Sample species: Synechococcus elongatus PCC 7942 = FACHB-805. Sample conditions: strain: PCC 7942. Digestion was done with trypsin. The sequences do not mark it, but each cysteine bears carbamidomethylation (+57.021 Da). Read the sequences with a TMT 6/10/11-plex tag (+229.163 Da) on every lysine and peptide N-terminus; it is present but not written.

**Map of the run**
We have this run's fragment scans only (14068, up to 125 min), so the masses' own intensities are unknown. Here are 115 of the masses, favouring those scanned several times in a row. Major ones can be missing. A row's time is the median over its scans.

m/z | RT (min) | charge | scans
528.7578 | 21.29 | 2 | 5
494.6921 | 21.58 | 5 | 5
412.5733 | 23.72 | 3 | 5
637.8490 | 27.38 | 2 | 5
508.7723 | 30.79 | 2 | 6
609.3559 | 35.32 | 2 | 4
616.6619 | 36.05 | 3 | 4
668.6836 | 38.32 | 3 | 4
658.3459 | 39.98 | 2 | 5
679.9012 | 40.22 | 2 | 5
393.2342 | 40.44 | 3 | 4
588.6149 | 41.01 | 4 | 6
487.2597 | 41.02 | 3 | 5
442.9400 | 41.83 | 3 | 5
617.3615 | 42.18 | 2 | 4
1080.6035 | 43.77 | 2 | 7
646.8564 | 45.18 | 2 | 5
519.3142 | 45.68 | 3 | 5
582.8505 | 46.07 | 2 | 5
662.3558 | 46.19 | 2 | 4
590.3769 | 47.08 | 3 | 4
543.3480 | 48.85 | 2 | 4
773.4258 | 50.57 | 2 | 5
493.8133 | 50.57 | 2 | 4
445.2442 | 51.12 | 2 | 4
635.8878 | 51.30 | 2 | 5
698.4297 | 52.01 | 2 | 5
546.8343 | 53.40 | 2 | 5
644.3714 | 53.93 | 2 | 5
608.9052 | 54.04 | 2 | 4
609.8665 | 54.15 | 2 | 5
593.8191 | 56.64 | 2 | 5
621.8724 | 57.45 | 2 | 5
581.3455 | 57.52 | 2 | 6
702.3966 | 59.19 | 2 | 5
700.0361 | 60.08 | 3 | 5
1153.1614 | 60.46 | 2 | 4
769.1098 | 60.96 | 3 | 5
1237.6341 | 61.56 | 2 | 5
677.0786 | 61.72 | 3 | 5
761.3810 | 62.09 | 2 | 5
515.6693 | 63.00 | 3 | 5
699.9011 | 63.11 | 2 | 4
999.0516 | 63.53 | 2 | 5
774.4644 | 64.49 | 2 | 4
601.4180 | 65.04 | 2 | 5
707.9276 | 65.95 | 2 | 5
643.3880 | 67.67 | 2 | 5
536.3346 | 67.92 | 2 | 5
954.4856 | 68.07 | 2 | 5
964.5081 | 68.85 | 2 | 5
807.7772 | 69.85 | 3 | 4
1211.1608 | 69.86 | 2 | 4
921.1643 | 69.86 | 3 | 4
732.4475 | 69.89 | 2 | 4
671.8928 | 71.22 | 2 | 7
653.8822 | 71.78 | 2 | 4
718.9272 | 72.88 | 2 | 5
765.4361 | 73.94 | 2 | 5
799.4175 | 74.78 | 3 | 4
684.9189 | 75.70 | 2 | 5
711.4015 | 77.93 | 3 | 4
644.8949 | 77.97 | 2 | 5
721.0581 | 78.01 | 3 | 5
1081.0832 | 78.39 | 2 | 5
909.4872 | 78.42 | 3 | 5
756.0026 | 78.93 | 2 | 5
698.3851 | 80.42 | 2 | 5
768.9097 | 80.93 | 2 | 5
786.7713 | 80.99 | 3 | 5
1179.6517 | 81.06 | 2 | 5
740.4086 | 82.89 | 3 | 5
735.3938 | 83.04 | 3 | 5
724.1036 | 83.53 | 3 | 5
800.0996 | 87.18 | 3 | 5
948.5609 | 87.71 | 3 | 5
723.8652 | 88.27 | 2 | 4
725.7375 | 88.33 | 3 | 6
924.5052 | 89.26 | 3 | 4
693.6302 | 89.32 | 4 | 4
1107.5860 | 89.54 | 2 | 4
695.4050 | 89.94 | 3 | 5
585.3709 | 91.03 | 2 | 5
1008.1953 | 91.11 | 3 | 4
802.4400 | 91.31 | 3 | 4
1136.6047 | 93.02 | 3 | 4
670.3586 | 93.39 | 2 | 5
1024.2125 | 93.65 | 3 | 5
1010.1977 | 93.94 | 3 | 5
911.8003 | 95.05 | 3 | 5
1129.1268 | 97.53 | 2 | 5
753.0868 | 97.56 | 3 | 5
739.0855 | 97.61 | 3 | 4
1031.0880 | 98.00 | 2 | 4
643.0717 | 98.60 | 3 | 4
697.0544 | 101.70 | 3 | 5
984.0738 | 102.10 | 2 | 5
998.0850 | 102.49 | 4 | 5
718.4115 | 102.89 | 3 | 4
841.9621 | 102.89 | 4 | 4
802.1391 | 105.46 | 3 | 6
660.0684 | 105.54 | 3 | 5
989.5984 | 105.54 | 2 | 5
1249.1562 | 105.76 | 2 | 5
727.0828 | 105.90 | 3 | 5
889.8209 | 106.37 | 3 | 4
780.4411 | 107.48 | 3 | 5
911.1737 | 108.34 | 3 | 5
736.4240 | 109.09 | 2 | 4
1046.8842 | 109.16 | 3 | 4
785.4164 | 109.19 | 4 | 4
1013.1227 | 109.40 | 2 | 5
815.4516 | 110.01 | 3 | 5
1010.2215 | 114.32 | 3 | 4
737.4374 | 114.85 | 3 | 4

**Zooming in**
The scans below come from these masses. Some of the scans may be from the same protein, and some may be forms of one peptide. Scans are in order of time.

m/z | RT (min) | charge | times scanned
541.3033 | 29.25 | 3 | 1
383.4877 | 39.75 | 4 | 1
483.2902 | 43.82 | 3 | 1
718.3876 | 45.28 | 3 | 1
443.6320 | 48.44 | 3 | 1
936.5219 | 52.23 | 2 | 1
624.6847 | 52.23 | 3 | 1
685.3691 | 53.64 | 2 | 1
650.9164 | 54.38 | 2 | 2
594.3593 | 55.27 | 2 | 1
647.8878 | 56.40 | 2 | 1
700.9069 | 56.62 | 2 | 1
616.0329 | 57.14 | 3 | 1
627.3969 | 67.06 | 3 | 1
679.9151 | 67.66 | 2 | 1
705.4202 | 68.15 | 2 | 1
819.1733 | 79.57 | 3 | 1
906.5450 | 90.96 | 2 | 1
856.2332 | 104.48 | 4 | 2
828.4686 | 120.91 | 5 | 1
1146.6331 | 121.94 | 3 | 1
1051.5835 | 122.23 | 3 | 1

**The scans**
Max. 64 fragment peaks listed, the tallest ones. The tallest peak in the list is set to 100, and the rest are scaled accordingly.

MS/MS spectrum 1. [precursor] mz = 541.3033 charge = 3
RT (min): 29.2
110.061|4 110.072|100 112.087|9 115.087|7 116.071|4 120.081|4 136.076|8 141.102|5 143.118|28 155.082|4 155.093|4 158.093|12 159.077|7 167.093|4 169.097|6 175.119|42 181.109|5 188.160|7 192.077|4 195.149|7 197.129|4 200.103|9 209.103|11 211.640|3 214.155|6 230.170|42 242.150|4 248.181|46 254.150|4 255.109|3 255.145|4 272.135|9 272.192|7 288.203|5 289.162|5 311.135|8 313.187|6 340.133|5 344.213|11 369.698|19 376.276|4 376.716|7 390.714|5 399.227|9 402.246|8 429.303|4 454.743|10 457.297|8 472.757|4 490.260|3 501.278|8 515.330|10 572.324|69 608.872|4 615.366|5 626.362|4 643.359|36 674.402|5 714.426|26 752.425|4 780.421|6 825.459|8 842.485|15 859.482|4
What it could be:
1) NIDAHQAQLINR - almost certain
Source protein: Carboxysome shell protein CcmP (ccmP, Q31QW7)
Peak identities: immonium H = 110.072; immonium R-NH3 = 112.087; y_1-NH3 = 158.093; y_1 = 175.119; int(AH-CO) = 181.109; int(QA) = 200.103; int(AH) = 209.103; int(QL-CO) = 214.155; whole tag = 230.170; int(QL) = 242.150; y_2-NH3 = 272.135; y_2 = 289.162; int(AQL) = 313.187; b_1 = 344.213; b_5(2+) = 390.714; y_3 = 402.246; a_2 = 429.303; b_6(2+) = 454.743; b_2 = 457.297; b_7(2+) = 490.260; y_4 = 515.330; b_3 = 572.324; a_4 = 615.366; y_5-NH3 = 626.362; b_4 = 643.359; y_6 = 714.426; a_5 = 752.425; b_5 = 780.421; y_7-NH3 = 825.459; y_7 = 842.485

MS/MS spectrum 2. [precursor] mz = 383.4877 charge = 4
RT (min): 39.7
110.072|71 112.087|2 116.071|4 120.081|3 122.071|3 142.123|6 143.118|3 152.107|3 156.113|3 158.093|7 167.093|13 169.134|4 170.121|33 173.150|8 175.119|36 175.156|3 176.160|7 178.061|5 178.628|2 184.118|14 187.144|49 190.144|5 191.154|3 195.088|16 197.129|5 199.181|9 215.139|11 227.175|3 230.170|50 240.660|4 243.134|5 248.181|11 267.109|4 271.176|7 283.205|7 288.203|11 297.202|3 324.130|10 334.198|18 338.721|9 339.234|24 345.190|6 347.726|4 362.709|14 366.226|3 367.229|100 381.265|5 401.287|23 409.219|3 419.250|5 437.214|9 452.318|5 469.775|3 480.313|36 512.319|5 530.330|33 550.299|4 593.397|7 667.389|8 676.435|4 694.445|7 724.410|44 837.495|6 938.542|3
What it could be:
1) HLLTIGHELIR - almost certain
Source protein: Uroporphyrinogen-III C-methyltransferase (cobA, P42451)
Peak identities: immonium H = 110.072; immonium R-NH3 = 112.087; y_1-NH3 = 158.093; int(GH-CO) = 167.093; y_1 = 175.119; b_1(2+) = 184.118; int(LT-CO) = 187.144; int(GH) = 195.088; int(LT-H2O) = 197.129; int(LL-CO) = 199.181; int(LT) = 215.139; int(LL) = 227.175; whole tag = 230.170; b_2(2+) = 240.660; int(EL) = 243.134; int(HE) = 267.109; y_2-NH3 = 271.176; y_2 = 288.203; b_3(2+) = 297.202; int(GHE) = 324.130; y_5(2+) = 334.198; b_4-H2O(2+) = 338.721; a_1 = 339.234; b_4(2+) = 347.726; y_6(2+) = 362.709; b_1 = 367.229; y_3 = 401.287; int(TIGH) = 409.219; y_7(2+) = 419.250; int(IGHE) = 437.214; a_2 = 452.318; y_8(2+) = 469.775; b_2 = 480.313; y_4-H2O = 512.319; y_4 = 530.330; b_3 = 593.397; y_5 = 667.389; b_4-H2O = 676.435; b_4 = 694.445; y_6 = 724.410; y_7 = 837.495; y_8 = 938.542

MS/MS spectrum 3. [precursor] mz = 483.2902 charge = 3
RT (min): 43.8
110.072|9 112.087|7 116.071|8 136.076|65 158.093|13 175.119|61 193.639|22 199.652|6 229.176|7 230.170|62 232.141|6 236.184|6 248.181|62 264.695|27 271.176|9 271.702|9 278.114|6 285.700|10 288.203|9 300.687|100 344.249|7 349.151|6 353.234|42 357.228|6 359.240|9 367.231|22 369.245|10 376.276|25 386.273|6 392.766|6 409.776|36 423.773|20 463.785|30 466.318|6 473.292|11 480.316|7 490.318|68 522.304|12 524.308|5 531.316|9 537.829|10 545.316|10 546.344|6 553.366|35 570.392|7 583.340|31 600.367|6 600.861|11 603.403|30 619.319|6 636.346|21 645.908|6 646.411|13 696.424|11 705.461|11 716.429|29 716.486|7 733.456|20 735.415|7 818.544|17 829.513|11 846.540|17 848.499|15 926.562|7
What it could be:
1) RVDLVNYAIR - almost certain
Source protein: Uncharacterized protein (Synpcc7942_1364, Q31NH5)
Peak identities: immonium R-NH3 = 112.087; immonium Y = 136.076; y_1-NH3 = 158.093; y_1 = 175.119; b_1(2+) = 193.639; whole tag = 230.170; y_2-NH3 = 271.176; y_2 = 288.203; b_3(2+) = 300.687; int(NYA) = 349.151; b_4(2+) = 357.228; y_3 = 359.240; b_1 = 386.273; b_6(2+) = 463.785; y_4 = 522.304; b_7(2+) = 545.316; b_3-NH3 = 583.340; b_3 = 600.367; y_5-NH3 = 619.319; y_5 = 636.346; b_4-NH3 = 696.424; y_6 = 735.415; y_7 = 848.499; b_6 = 926.562

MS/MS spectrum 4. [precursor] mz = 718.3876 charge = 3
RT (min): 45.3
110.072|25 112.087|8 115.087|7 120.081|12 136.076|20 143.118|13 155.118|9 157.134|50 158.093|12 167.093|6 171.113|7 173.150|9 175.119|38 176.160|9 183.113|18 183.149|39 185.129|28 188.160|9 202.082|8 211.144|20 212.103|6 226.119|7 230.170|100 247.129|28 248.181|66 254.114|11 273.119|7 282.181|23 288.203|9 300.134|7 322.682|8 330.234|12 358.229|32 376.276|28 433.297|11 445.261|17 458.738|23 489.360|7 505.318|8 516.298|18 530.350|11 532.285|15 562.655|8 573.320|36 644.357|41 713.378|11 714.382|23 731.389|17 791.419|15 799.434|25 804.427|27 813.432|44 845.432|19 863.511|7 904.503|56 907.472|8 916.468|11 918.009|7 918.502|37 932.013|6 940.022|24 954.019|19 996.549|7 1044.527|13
What it could be:
1) QSAGASNAQLNRPTPIAID - almost certain
Source protein: Uncharacterized protein (Synpcc7942_1664, Q31MM5)
Peak identities: immonium R-NH3 = 112.087; whole tag = 230.170; y_2 = 247.129; int(ASN) = 273.119; int(PIA) = 282.181; a_1 = 330.234; b_1 = 358.229; b_2 = 445.261; b_3 = 516.298; b_4 = 573.320; b_5 = 644.357; b_6-H2O = 713.378; b_12(2+) = 714.382; b_6 = 731.389; b_14-H2O(2+) = 804.427; b_14(2+) = 813.432; b_7 = 845.432; b_8 = 916.468; b_16(2+) = 918.502; b_17(2+) = 954.019; y_9 = 996.549; b_9 = 1044.527

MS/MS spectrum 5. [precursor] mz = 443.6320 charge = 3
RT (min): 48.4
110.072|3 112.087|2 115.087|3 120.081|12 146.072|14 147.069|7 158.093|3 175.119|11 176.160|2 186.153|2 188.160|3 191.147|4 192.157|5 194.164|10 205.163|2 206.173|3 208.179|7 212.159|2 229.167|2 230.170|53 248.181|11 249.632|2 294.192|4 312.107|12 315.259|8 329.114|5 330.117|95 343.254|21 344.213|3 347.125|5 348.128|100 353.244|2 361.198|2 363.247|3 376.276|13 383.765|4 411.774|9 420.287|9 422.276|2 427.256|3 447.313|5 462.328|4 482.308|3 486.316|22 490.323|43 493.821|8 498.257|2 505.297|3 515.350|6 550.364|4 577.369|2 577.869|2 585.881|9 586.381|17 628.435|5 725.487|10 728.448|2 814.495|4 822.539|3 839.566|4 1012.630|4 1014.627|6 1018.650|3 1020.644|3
What it could be:
1) LFPPLRK - highly likely
Source protein: Uncharacterized protein (Synpcc7942_1364, Q31NH5)
Peak identities: immonium R-NH3 = 112.087; immonium F = 120.081; whole tag = 230.170; a_1 = 315.259; b_1 = 343.254; y_4-NH3(2+) = 363.247; y_1 = 376.276; y_5-NH3(2+) = 411.774; y_5(2+) = 420.287; a_2 = 462.328; b_2 = 490.323; y_6(2+) = 493.821; y_2-NH3 = 515.350; y_3-NH3 = 628.435; y_4-NH3 = 725.487; y_5-NH3 = 822.539; y_5 = 839.566

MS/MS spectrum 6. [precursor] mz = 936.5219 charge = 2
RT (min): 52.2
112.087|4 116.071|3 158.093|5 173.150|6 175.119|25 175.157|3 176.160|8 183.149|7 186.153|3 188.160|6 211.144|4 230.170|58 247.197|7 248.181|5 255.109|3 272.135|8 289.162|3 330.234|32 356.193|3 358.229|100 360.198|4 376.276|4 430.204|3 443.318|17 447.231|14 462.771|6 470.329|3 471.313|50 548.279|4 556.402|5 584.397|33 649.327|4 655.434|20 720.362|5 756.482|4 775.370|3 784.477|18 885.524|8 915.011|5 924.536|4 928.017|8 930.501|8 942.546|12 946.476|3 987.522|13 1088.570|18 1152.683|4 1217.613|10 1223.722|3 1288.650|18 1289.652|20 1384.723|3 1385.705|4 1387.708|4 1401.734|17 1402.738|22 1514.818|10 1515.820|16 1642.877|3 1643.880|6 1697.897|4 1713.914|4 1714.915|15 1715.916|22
What it could be:
1) QILAETGPLATTSANR - almost certain
Source protein: L-threonylcarbamoyladenylate synthase (Synpcc7942_1864, Q31M25)
Peak identities: immonium R-NH3 = 112.087; y_1-NH3 = 158.093; y_1 = 175.119; int(PL-CO) = 183.149; int(PL) = 211.144; whole tag = 230.170; y_2-NH3 = 272.135; y_2 = 289.162; a_1 = 330.234; b_1 = 358.229; y_3 = 360.198; y_4-NH3 = 430.204; a_2 = 443.318; y_4 = 447.231; b_2 = 471.313; y_5 = 548.279; a_3 = 556.402; b_3 = 584.397; y_6 = 649.327; b_4 = 655.434; y_7 = 720.362; a_5 = 756.482; b_5 = 784.477; b_6 = 885.524; b_7-H2O = 924.536; p-NH3(2+) = 928.017; y_9 = 930.501; b_7 = 942.546; y_10 = 987.522; y_11 = 1088.570; b_9 = 1152.683; y_12 = 1217.613; b_10 = 1223.722; y_13 = 1288.650; y_13 iso1 = 1289.652; y_14 = 1401.734; y_14 iso1 = 1402.738; y_15 = 1514.818; y_15 iso1 = 1515.820

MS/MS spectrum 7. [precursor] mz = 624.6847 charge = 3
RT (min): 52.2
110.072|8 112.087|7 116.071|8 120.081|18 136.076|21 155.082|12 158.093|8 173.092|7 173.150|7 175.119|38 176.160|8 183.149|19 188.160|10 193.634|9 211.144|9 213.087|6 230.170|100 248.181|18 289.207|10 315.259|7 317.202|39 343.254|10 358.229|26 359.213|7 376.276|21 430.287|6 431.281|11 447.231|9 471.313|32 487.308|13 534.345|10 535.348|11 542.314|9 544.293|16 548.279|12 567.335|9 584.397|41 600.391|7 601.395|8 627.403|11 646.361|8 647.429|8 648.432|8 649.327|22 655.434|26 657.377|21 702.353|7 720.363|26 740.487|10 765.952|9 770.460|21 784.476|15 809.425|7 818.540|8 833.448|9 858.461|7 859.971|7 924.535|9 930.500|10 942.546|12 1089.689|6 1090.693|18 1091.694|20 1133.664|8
Same neutral mass as scan 6, in a different charge state and at about the same time. The peaks in common include that scan's b_5, b_7, y_1, y_4, y_5, y_6, y_7 and y_9.
What it could be:
1) QILAETGPLATTSANR - almost certain
Source protein: L-threonylcarbamoyladenylate synthase (Synpcc7942_1864, Q31M25)
Peak identities: immonium R-NH3 = 112.087; y_1-NH3 = 158.093; y_1 = 175.119; whole tag = 230.170; b_1 = 358.229; y_4 = 447.231; b_2 = 471.313; y_5 = 548.279; b_3 = 584.397; y_6 = 649.327; b_4 = 655.434; y_7-H2O = 702.353; y_7 = 720.363; b_5 = 784.476; y_8 = 833.448; b_7-H2O = 924.535; y_9 = 930.500; b_7 = 942.546
Looks chimeric with: SIGILGTK (2+, m/z 623.91): y_1 = 376.276; b_2 = 430.287; b_3 = 487.308; y_3 = 534.345; b_4 = 600.391; y_4 = 647.429

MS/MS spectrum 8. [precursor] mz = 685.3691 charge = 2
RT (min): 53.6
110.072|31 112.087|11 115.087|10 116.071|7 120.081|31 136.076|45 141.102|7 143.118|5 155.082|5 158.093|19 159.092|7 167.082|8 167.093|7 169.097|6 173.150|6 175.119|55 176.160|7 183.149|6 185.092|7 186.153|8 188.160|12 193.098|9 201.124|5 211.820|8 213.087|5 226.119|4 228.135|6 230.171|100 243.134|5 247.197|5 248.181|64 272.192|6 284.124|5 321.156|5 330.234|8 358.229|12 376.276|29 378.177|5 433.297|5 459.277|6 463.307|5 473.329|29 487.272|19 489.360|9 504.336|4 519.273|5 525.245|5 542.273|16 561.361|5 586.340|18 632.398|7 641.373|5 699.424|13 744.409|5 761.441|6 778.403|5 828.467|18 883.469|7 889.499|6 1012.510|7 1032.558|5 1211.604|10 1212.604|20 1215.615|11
What it could be:
1) QEVLEFGYR - almost certain
Source protein: Uncharacterized protein (Synpcc7942_1364, Q31NH5)
Peak identities: immonium R-NH3 = 112.087; immonium F = 120.081; immonium Y = 136.076; y_1-NH3 = 158.093; y_1 = 175.119; whole tag = 230.171; y_2-NH3 = 321.156; a_1 = 330.234; b_1 = 358.229; y_3-NH3 = 378.177; a_2 = 459.277; b_2 = 487.272; y_4-NH3 = 525.245; y_4 = 542.273; b_3 = 586.340; b_4 = 699.424; b_5 = 828.467; y_7 = 883.469; y_8 = 1012.510; b_7 = 1032.558

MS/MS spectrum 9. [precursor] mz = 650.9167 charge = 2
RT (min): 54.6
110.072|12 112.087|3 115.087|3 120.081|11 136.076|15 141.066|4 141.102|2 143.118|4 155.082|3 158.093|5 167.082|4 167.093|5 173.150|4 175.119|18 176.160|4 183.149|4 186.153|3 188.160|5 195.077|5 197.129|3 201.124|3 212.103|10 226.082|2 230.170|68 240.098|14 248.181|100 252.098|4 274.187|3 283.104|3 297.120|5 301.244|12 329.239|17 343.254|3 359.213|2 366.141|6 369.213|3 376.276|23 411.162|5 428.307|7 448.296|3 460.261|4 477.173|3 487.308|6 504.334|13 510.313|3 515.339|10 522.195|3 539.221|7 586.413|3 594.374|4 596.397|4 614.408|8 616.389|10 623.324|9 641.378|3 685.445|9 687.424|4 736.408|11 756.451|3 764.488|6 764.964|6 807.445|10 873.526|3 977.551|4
What it could be:
1) VVSVALTRAR - almost certain
Source protein: Threonine synthase (Synpcc7942_1782, Q31MA7)
Peak identities: immonium R-NH3 = 112.087; y_1-NH3 = 158.093; y_1 = 175.119; whole tag = 230.170; a_1 = 301.244; b_1 = 329.239; b_2 = 428.307; b_3 = 515.339; a_4 = 586.413; b_4-H2O = 596.397; b_4 = 614.408; y_5 = 616.389; b_5 = 685.445; y_6 = 687.424; y_8 = 873.526

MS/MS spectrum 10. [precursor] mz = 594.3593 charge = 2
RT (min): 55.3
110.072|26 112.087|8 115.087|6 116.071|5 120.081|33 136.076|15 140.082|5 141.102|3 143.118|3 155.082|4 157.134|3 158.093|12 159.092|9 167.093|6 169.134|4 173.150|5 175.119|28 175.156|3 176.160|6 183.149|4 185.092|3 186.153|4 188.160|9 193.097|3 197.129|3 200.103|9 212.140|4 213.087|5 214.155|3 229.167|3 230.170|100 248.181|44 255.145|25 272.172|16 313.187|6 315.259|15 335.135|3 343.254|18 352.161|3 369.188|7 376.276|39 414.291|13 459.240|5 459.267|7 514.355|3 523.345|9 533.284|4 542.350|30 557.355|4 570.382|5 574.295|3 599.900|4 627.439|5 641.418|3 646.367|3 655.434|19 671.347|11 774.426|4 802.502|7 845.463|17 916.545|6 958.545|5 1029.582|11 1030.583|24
What it could be:
1) IAQIFNPR - almost certain
Source protein: Uncharacterized protein (Synpcc7942_1364, Q31NH5)
Peak identities: immonium R-NH3 = 112.087; immonium F = 120.081; y_1-NH3 = 158.093; y_1 = 175.119; whole tag = 230.170; y_2-NH3 = 255.145; y_2 = 272.172; int(AQI) = 313.187; a_1 = 315.259; b_1 = 343.254; y_3-NH3 = 369.188; b_2 = 414.291; a_3 = 514.355; y_4 = 533.284; b_3 = 542.350; a_4 = 627.439; y_5 = 646.367; b_4 = 655.434; y_6 = 774.426; b_5 = 802.502; y_7 = 845.463; b_6 = 916.545

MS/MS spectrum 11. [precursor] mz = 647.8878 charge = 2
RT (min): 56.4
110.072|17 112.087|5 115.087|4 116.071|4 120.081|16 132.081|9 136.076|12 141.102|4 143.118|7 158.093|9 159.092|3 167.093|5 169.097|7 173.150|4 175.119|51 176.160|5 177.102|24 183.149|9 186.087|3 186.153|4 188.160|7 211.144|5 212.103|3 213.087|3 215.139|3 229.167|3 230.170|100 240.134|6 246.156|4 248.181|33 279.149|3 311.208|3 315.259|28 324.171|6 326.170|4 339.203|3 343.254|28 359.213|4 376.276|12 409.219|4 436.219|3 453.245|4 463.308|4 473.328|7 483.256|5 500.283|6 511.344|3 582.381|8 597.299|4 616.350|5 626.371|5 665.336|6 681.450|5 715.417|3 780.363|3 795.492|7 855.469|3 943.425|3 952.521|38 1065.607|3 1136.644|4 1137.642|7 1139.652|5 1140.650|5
What it could be:
1) LPAAVNPLDR - almost certain
Source protein: L-threonylcarbamoyladenylate synthase (Synpcc7942_1864, Q31M25)
Peak identities: immonium R-NH3 = 112.087; y_1-NH3 = 158.093; y_1 = 175.119; whole tag = 230.170; int(PAA) = 240.134; a_1 = 315.259; int(PLD) = 326.170; int(PAAV) = 339.203; b_1 = 343.254; int(PAAVN) = 453.245; y_4-NH3 = 483.256; y_4 = 500.283; b_3 = 511.344; b_4 = 582.381; y_5-NH3 = 597.299; b_5 = 681.450; b_6 = 795.492; y_8 = 855.469; y_9 = 952.521

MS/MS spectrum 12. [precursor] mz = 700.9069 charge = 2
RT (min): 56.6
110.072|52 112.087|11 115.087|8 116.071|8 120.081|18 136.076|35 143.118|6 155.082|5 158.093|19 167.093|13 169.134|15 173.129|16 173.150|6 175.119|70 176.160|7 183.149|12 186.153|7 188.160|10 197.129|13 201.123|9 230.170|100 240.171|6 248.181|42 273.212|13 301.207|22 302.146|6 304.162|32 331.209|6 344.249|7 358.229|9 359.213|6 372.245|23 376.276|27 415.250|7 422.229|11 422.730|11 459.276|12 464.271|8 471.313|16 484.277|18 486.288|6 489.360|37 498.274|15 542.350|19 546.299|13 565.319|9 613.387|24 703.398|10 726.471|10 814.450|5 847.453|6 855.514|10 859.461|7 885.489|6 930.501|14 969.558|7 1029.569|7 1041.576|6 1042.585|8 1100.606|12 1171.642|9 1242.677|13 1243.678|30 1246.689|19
What it could be:
1) AAVAALENLSGR - almost certain
Source protein: Carboxysome shell protein CcmP (ccmP, Q31QW7)
Peak identities: immonium R-NH3 = 112.087; y_1-NH3 = 158.093; y_1 = 175.119; whole tag = 230.170; a_1 = 273.212; b_1 = 301.207; y_3-NH3 = 302.146; a_2 = 344.249; b_2 = 372.245; b_3 = 471.313; b_4 = 542.350; y_5 = 546.299; b_5 = 613.387; b_6 = 726.471; b_7 = 855.514; y_8 = 859.461; y_9 = 930.501; b_8 = 969.558; y_10 = 1029.569; y_11 = 1100.606

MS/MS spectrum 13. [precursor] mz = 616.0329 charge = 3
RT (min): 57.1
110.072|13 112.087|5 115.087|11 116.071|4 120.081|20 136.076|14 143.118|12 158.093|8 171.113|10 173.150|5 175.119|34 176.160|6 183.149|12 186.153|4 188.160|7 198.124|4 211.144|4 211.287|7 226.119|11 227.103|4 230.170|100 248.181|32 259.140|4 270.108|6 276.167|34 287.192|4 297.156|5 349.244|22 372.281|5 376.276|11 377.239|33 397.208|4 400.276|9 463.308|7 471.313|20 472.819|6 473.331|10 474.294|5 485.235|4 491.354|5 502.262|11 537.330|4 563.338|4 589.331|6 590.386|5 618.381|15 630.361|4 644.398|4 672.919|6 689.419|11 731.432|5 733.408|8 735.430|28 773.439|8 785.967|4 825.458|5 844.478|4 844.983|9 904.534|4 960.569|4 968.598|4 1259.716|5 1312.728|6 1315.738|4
What it could be:
1) FPLGELTKPETR - almost certain
Source protein: tRNA-specific 2-thiouridylase MnmA (mnmA, Q31N30)
Peak identities: immonium R-NH3 = 112.087; immonium F = 120.081; y_1-NH3 = 158.093; y_1 = 175.119; whole tag = 230.170; y_2-NH3 = 259.140; y_2 = 276.167; a_1 = 349.244; b_1 = 377.239; int(PLGE) = 397.208; b_2 = 474.294; y_4-NH3 = 485.235; y_4 = 502.262; y_7(2+) = 537.330; y_9(2+) = 630.361; b_4 = 644.398; b_8(2+) = 672.919; y_11(2+) = 735.430; b_5 = 773.439; b_10(2+) = 785.967; y_6 = 960.569; y_9 = 1259.716

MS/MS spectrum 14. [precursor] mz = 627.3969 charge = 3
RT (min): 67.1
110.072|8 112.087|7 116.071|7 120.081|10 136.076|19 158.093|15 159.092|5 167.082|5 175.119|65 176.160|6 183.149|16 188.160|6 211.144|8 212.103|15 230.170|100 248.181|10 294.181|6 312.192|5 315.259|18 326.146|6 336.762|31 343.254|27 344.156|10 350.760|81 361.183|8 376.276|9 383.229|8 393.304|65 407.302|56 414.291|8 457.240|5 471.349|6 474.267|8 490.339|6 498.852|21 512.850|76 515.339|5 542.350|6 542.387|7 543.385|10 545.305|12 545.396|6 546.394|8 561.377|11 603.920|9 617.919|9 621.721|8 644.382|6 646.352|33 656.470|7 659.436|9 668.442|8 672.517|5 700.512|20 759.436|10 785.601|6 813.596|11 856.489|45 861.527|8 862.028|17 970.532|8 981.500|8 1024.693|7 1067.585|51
What it could be:
1) LKIPNPLTAIGER - almost certain
Source protein: Uncharacterized protein (Synpcc7942_1364, Q31NH5)
Peak identities: immonium R-NH3 = 112.087; y_1-NH3 = 158.093; y_1 = 175.119; int(IP-CO) = 183.149; int(IP) = 211.144; int(PN) = 212.103; whole tag = 230.170; int(PLT-H2O) = 294.181; int(PLT) = 312.192; a_1 = 315.259; b_1 = 343.254; y_3-NH3 = 344.156; b_2(2+) = 350.760; y_3 = 361.183; int(PLTA) = 383.229; b_3(2+) = 407.302; y_4-NH3 = 457.240; int(KI) = 471.349; y_4 = 474.267; b_5(2+) = 512.850; y_5 = 545.305; b_6(2+) = 561.377; b_7(2+) = 617.919; p-NH3(3+) = 621.721; y_6 = 646.352; b_8-H2O(2+) = 659.436; b_8(2+) = 668.442; a_2 = 672.517; b_2 = 700.512; y_7 = 759.436; a_3 = 785.601; b_3 = 813.596; y_8 = 856.489; y_9 = 970.532; b_5 = 1024.693; y_10 = 1067.585

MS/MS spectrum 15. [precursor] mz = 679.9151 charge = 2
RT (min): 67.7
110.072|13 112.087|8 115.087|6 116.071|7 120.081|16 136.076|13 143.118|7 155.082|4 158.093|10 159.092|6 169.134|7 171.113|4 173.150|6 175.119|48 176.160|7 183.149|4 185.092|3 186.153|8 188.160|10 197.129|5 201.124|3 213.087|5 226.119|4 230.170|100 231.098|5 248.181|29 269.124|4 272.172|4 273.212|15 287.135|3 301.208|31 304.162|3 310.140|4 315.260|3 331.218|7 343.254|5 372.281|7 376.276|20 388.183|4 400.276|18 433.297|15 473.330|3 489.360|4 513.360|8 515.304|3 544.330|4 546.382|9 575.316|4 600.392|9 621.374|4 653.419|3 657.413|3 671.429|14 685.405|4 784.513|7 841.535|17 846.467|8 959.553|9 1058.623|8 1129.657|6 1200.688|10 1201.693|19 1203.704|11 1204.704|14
What it could be:
1) AVLSALGLTER - almost certain
Source protein: Carboxysome shell protein CcmP (ccmP, Q31QW7)
Peak identities: immonium R-NH3 = 112.087; y_1-NH3 = 158.093; y_1 = 175.119; whole tag = 230.170; a_1 = 273.212; y_2-NH3 = 287.135; b_1 = 301.208; y_2 = 304.162; a_2 = 372.281; y_3-NH3 = 388.183; b_2 = 400.276; b_3 = 513.360; y_5 = 575.316; b_4 = 600.392; b_5-H2O = 653.419; b_5 = 671.429; b_6 = 784.513; b_7 = 841.535; y_8 = 846.467; y_9 = 959.553; y_10 = 1058.623

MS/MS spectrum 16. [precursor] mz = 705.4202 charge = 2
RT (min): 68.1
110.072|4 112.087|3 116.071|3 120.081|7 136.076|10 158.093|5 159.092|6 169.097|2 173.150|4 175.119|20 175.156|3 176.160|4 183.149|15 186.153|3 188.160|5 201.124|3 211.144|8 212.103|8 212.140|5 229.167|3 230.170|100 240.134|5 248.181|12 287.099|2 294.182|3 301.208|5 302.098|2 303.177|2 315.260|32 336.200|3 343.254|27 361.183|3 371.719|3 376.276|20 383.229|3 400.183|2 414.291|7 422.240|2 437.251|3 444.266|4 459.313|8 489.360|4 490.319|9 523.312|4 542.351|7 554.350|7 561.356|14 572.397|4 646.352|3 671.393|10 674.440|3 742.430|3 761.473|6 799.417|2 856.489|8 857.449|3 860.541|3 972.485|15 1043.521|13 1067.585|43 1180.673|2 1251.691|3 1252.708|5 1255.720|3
Against scan 14, this peptide measures about 470.34 Da lighter. Recurring here: scan 14's b_1, y_1, y_3, y_6, y_8 and y_10. Shifted by that mass: that scan's b_5 to 554.350 (b_3 here).
What it could be:
1) IPNPLTAIGER - almost certain
Source protein: Uncharacterized protein (Synpcc7942_1364, Q31NH5)
Peak identities: immonium R-NH3 = 112.087; y_1-NH3 = 158.093; y_1 = 175.119; whole tag = 230.170; a_1 = 315.260; b_1 = 343.254; y_3 = 361.183; int(PLTA) = 383.229; int(PNPL) = 422.240; b_3 = 554.350; y_6 = 646.352; y_8 = 856.489; y_10 = 1067.585
Looks chimeric with: ALQEADDAPIVSLANK (3+, m/z 705.07): y_1 = 376.276; b_2 = 414.291; y_2 = 490.319; b_3 = 542.351; y_3 = 561.356; b_4 = 671.393; y_4 = 674.440; b_5 = 742.430; y_5 = 761.473; y_6 = 860.541; b_7 = 972.485; b_8 = 1043.521

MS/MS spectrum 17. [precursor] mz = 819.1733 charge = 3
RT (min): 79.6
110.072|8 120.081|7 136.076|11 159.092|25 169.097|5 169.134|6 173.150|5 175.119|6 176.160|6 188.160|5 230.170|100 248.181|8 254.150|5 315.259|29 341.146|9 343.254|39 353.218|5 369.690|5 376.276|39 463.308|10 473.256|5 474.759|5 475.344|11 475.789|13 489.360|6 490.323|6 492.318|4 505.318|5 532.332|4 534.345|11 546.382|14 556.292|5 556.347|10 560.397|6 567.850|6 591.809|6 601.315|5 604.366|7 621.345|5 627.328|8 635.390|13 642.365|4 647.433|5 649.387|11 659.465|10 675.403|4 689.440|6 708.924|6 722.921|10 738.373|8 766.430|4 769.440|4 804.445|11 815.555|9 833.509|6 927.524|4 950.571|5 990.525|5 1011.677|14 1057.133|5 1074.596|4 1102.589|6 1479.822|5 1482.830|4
What it could be:
1) IPGKEQWFPVGVIAVK - almost certain
Source protein: Uncharacterized protein (Synpcc7942_1364, Q31NH5)
Peak identities: immonium F = 120.081; immonium W = 159.092; whole tag = 230.170; int(PVG) = 254.150; a_1 = 315.259; b_1 = 343.254; int(PVGV) = 353.218; y_1 = 376.276; y_2 = 475.344; b_5(2+) = 492.318; y_3 = 546.382; b_6(2+) = 556.347; b_7(2+) = 649.387; y_4 = 659.465; b_8(2+) = 722.921; int(PGKEQ) = 769.440; y_6 = 815.555; y_8 = 1011.677; y_15(2+) = 1057.133
Looks chimeric with: LFNAEWLASK (2+, m/z 818.98): y_2 = 463.308; b_2 = 490.323; y_3 = 534.345; b_3 = 604.366; y_4 = 647.433; b_4 = 675.403; b_5 = 804.445; y_5 = 833.509; b_6 = 990.525

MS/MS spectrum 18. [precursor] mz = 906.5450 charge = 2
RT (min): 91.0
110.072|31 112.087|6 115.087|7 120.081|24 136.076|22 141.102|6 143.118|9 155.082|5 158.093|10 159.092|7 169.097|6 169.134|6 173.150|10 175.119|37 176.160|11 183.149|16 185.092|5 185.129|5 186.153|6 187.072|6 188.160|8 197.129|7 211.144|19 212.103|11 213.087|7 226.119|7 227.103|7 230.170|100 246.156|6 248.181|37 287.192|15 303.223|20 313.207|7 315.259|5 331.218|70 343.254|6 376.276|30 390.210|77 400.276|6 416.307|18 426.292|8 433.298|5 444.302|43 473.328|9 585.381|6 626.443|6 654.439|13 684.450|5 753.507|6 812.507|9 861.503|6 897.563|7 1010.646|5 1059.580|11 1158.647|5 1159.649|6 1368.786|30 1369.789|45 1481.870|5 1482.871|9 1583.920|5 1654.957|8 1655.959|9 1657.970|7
What it could be:
1) TLPLVSGLLLADAGSR - almost certain
Source protein: Processing protease (Synpcc7942_0375, Q31RB2)
Peak identities: immonium R-NH3 = 112.087; y_1-NH3 = 158.093; y_1 = 175.119; whole tag = 230.170; a_1 = 303.223; b_1 = 331.218; y_4 = 390.210; a_2 = 416.307; b_2-H2O = 426.292; b_2 = 444.302; a_4 = 626.443; b_4 = 654.439; b_5 = 753.507; b_7 = 897.563; b_8 = 1010.646; y_11 = 1059.580; y_12 = 1158.647; y_12 iso1 = 1159.649; y_14 = 1368.786; y_14 iso1 = 1369.789; y_15 = 1481.870; y_15 iso1 = 1482.871

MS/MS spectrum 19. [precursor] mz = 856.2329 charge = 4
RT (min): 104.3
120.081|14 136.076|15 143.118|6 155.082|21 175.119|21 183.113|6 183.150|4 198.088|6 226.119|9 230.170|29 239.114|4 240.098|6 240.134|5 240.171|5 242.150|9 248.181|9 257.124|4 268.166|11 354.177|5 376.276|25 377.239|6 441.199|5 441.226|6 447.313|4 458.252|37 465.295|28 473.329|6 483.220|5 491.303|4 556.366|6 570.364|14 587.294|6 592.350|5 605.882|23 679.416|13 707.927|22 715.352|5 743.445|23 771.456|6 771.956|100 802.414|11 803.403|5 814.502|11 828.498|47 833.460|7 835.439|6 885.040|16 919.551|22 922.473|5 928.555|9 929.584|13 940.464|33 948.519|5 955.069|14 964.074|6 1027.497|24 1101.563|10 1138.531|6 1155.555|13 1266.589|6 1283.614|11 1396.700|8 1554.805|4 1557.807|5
What it could be:
1) VQKDPIAFGAGLLSAVLQQSPQQEPWR - almost certain
Source protein: Uncharacterized protein (Synpcc7942_1664, Q31MM5)
Peak identities: immonium F = 120.081; y_1 = 175.119; int(PQ) = 226.119; whole tag = 230.170; int(LQ) = 242.150; int(QQ) = 257.124; int(PQQ) = 354.177; y_3-NH3 = 441.226; y_3 = 458.252; b_4(2+) = 465.295; int(PQQE) = 483.220; b_6(2+) = 570.364; y_4 = 587.294; b_7(2+) = 605.882; b_8(2+) = 679.416; b_9(2+) = 707.927; y_5 = 715.352; b_10(2+) = 743.445; b_11(2+) = 771.956; b_12(2+) = 828.498; b_13(2+) = 885.040; b_14-H2O(2+) = 919.551; b_14(2+) = 928.555; b_4 = 929.584; y_7 = 940.464; b_15-H2O(2+) = 955.069; b_15(2+) = 964.074; y_8 = 1027.497; y_9-NH3 = 1138.531; y_9 = 1155.555; y_10-NH3 = 1266.589; y_10 = 1283.614; y_11 = 1396.700

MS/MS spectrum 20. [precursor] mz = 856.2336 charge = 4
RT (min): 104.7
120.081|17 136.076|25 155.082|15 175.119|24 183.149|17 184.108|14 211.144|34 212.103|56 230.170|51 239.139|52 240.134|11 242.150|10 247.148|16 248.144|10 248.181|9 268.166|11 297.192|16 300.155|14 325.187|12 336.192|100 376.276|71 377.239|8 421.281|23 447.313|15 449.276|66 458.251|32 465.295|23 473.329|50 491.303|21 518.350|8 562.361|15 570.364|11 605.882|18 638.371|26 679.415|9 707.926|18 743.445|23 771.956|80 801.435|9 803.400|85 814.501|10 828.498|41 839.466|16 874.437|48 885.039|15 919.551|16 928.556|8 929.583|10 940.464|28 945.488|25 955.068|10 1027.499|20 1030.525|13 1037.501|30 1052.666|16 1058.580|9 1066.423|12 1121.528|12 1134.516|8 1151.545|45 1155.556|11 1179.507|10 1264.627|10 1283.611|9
Same precursor as scan 19 and at about the same time. Recurring here: that scan's b_13(2+), b_14(2+), y_1, y_3, y_7, y_8, y_9 and y_10.
What it could be:
1) VQKDPIAFGAGLLSAVLQQSPQQEPWR - almost certain
Source protein: Uncharacterized protein (Synpcc7942_1664, Q31MM5)
Peak identities: immonium F = 120.081; y_1 = 175.119; whole tag = 230.170; int(AGL) = 242.150; y_3 = 458.251; b_4(2+) = 465.295; b_6(2+) = 570.364; b_7(2+) = 605.882; b_8(2+) = 679.415; b_9(2+) = 707.926; b_10(2+) = 743.445; b_11(2+) = 771.956; b_12(2+) = 828.498; b_13(2+) = 885.039; b_14-H2O(2+) = 919.551; b_14(2+) = 928.556; b_4 = 929.583; y_7 = 940.464; b_15-H2O(2+) = 955.068; y_8 = 1027.499; y_9 = 1155.556; y_10 = 1283.611

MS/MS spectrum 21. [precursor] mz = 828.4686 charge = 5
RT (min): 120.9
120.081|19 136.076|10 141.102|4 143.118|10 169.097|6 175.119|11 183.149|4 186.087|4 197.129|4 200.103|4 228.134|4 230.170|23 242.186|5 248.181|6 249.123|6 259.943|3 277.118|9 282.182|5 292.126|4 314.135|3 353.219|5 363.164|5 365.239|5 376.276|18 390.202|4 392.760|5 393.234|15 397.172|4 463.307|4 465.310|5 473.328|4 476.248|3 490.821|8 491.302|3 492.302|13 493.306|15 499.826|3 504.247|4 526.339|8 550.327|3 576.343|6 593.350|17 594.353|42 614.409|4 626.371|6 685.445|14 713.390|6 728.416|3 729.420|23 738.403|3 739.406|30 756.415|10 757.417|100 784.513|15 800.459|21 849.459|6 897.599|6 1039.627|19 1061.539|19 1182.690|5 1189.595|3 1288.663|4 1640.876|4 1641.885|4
What it could be:
1) LSLAAVITAAQAGQVISFPTDTLPALAVQPDQAAQIYR - highly likely
Source protein: L-threonylcarbamoyladenylate synthase (Synpcc7942_1864, Q31M25)
Peak identities: immonium F = 120.081; immonium Y = 136.076; y_1 = 175.119; whole tag = 230.170; b_4 = 614.409; b_5 = 685.445; b_6 = 784.513; y_7 = 849.459; b_7 = 897.599; y_9 = 1061.539; y_10 = 1189.595; y_11 = 1288.663; y_15 = 1640.876; y_15 iso1 = 1641.885

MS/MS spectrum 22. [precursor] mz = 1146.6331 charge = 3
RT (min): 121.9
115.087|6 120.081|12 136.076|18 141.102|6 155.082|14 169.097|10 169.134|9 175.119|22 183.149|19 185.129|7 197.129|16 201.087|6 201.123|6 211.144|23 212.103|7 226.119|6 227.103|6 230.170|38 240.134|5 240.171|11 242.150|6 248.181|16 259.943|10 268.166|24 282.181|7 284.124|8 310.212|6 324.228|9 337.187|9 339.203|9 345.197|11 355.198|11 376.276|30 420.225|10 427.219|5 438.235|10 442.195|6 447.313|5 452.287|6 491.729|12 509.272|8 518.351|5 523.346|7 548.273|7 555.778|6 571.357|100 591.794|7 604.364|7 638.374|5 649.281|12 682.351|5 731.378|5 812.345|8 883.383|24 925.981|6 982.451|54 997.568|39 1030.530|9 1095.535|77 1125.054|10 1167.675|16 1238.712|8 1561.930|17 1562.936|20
What it could be:
1) SGCDYAVLPGLSTALAAPLLAGIPITDPVLSR - highly likely
Source protein: Uroporphyrinogen-III C-methyltransferase (cobA, P42451)
Peak identities: immonium Y = 136.076; int(AP-CO) = 141.102; int(PG) = 155.082; int(AP) = 169.097; int(PV-CO) = 169.134; y_1 = 175.119; int(LP-CO) = 183.149; int(AL) = 185.129; int(PV) = 197.129; int(LS) = 201.123; int(LP) = 211.144; whole tag = 230.170; int(AAP) = 240.134; int(LAG) = 242.150; int(LPG) = 268.166; int(APL) = 282.181; int(VLP) = 310.212; int(PLL) = 324.228; int(AGIP) = 339.203; int(PGLS) = 355.198; int(PITD) = 427.219; int(PLLAG) = 452.287; y_5 = 571.357; b_4 = 649.281; b_5 = 812.345; b_6 = 883.383; b_7 = 982.451; y_9 = 997.568; b_8 = 1095.535; y_11 = 1167.675; y_12 = 1238.712; y_15 = 1561.930; y_15 iso1 = 1562.936

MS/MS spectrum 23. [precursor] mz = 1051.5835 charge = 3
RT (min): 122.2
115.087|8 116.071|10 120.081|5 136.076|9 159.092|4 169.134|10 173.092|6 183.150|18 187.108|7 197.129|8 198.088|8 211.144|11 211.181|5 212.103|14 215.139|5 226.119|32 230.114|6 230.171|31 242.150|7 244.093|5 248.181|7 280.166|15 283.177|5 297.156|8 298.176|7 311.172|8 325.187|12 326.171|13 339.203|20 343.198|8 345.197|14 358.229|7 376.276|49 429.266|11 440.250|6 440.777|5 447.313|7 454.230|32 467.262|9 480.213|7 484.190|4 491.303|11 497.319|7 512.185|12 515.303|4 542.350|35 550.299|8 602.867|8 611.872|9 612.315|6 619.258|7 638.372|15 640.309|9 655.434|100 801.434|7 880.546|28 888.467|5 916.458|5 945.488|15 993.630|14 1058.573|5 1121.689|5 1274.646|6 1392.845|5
What it could be:
1) QALLPQLQTLGLPIQDWPLDQPVTAAP - highly likely
Source protein: Processing protease (Synpcc7942_0375, Q31RB2)
Peak identities: y_1 = 116.071; immonium W = 159.092; y_2 = 187.108; whole tag = 230.171; int(PVT-H2O) = 280.166; int(PVT) = 298.176; int(QPV) = 325.187; int(PLD) = 326.171; int(LPQ) = 339.203; int(LQT) = 343.198; b_1 = 358.229; b_2 = 429.266; y_5-H2O = 440.250; int(PIQD) = 454.230; int(PQLQ) = 467.262; b_3 = 542.350; int(PIQDW) = 640.309; b_4 = 655.434; b_6 = 880.546; b_7 = 993.630; b_8 = 1121.689; b_11 = 1392.845

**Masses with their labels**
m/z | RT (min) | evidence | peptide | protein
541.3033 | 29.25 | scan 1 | NIDAHQAQLINR | ccmP
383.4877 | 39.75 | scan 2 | HLLTIGHELIR | cobA
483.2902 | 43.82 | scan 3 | RVDLVNYAIR | Uncharacterized protein (Q31NH5)
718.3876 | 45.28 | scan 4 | QSAGASNAQLNRPTPIAID | Uncharacterized protein (Q31MM5)
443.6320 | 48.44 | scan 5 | LFPPLRK | Uncharacterized protein (Q31NH5)
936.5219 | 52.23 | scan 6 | QILAETGPLATTSANR | L-threonylcarbamoyladenylate synthase (Q31M25)
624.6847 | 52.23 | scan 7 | QILAETGPLATTSANR | L-threonylcarbamoyladenylate synthase (Q31M25)
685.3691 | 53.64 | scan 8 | QEVLEFGYR | Uncharacterized protein (Q31NH5)
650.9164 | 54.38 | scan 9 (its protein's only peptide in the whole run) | VVSVALTRAR | Threonine synthase (Q31MA7) (rests on one peptide)
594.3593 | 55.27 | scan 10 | IAQIFNPR | Uncharacterized protein (Q31NH5)
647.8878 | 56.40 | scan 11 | LPAAVNPLDR | L-threonylcarbamoyladenylate synthase (Q31M25)
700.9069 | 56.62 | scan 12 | AAVAALENLSGR | ccmP
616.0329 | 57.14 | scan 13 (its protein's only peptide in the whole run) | FPLGELTKPETR | mnmA (rests on one peptide)
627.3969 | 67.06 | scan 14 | LKIPNPLTAIGER | Uncharacterized protein (Q31NH5)
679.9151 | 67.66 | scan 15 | AVLSALGLTER | ccmP
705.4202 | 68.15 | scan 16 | IPNPLTAIGER | Uncharacterized protein (Q31NH5)
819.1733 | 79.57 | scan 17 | IPGKEQWFPVGVIAVK | Uncharacterized protein (Q31NH5)
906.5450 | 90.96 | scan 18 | TLPLVSGLLLADAGSR | Processing protease (Q31RB2)
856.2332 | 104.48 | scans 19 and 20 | VQKDPIAFGAGLLSAVLQQSPQQEPWR | Uncharacterized protein (Q31MM5)
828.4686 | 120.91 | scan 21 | LSLAAVITAAQAGQVISFPTDTLPALAVQPDQAAQIYR | L-threonylcarbamoyladenylate synthase (Q31M25)
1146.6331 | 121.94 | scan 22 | SGCDYAVLPGLSTALAAPLLAGIPITDPVLSR | cobA
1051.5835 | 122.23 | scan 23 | QALLPQLQTLGLPIQDWPLDQPVTAAP | Processing protease (Q31RB2)

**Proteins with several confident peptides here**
- Scans 1, 12 and 15: 3 peptides of Carboxysome shell protein CcmP (ccmP, Q31QW7). These scans cover residues 91-101, 116-127 and 193-204 of its 213 residues.
- Scans 2 and 22: 2 peptides of Uroporphyrinogen-III C-methyltransferase (cobA, P42451). These scans cover residues 107-138 and 170-180 of its 243 residues.
- Scans 3, 5, 8, 10, 14, 16 and 17: 7 peptides of Uncharacterized protein (Synpcc7942_1364, Q31NH5). These scans cover residues 46-71, 84-99 and 116-136 of its 138 residues.
- Scans 4, 19 and 20: 2 peptides of Uncharacterized protein (Synpcc7942_1664, Q31MM5). These scans cover residues 13-39 and 46-64 of its 64 residues.
- Scans 6, 7, 11 and 21: 3 peptides of L-threonylcarbamoyladenylate synthase (Synpcc7942_1864, Q31M25). These scans cover residues 4-41, 97-106 and 121-136 of its 195 residues.
- Scans 18 and 23: 2 peptides of Processing protease (Synpcc7942_0375, Q31RB2). These scans cover residues 52-67 and 445-471 of its 471 residues.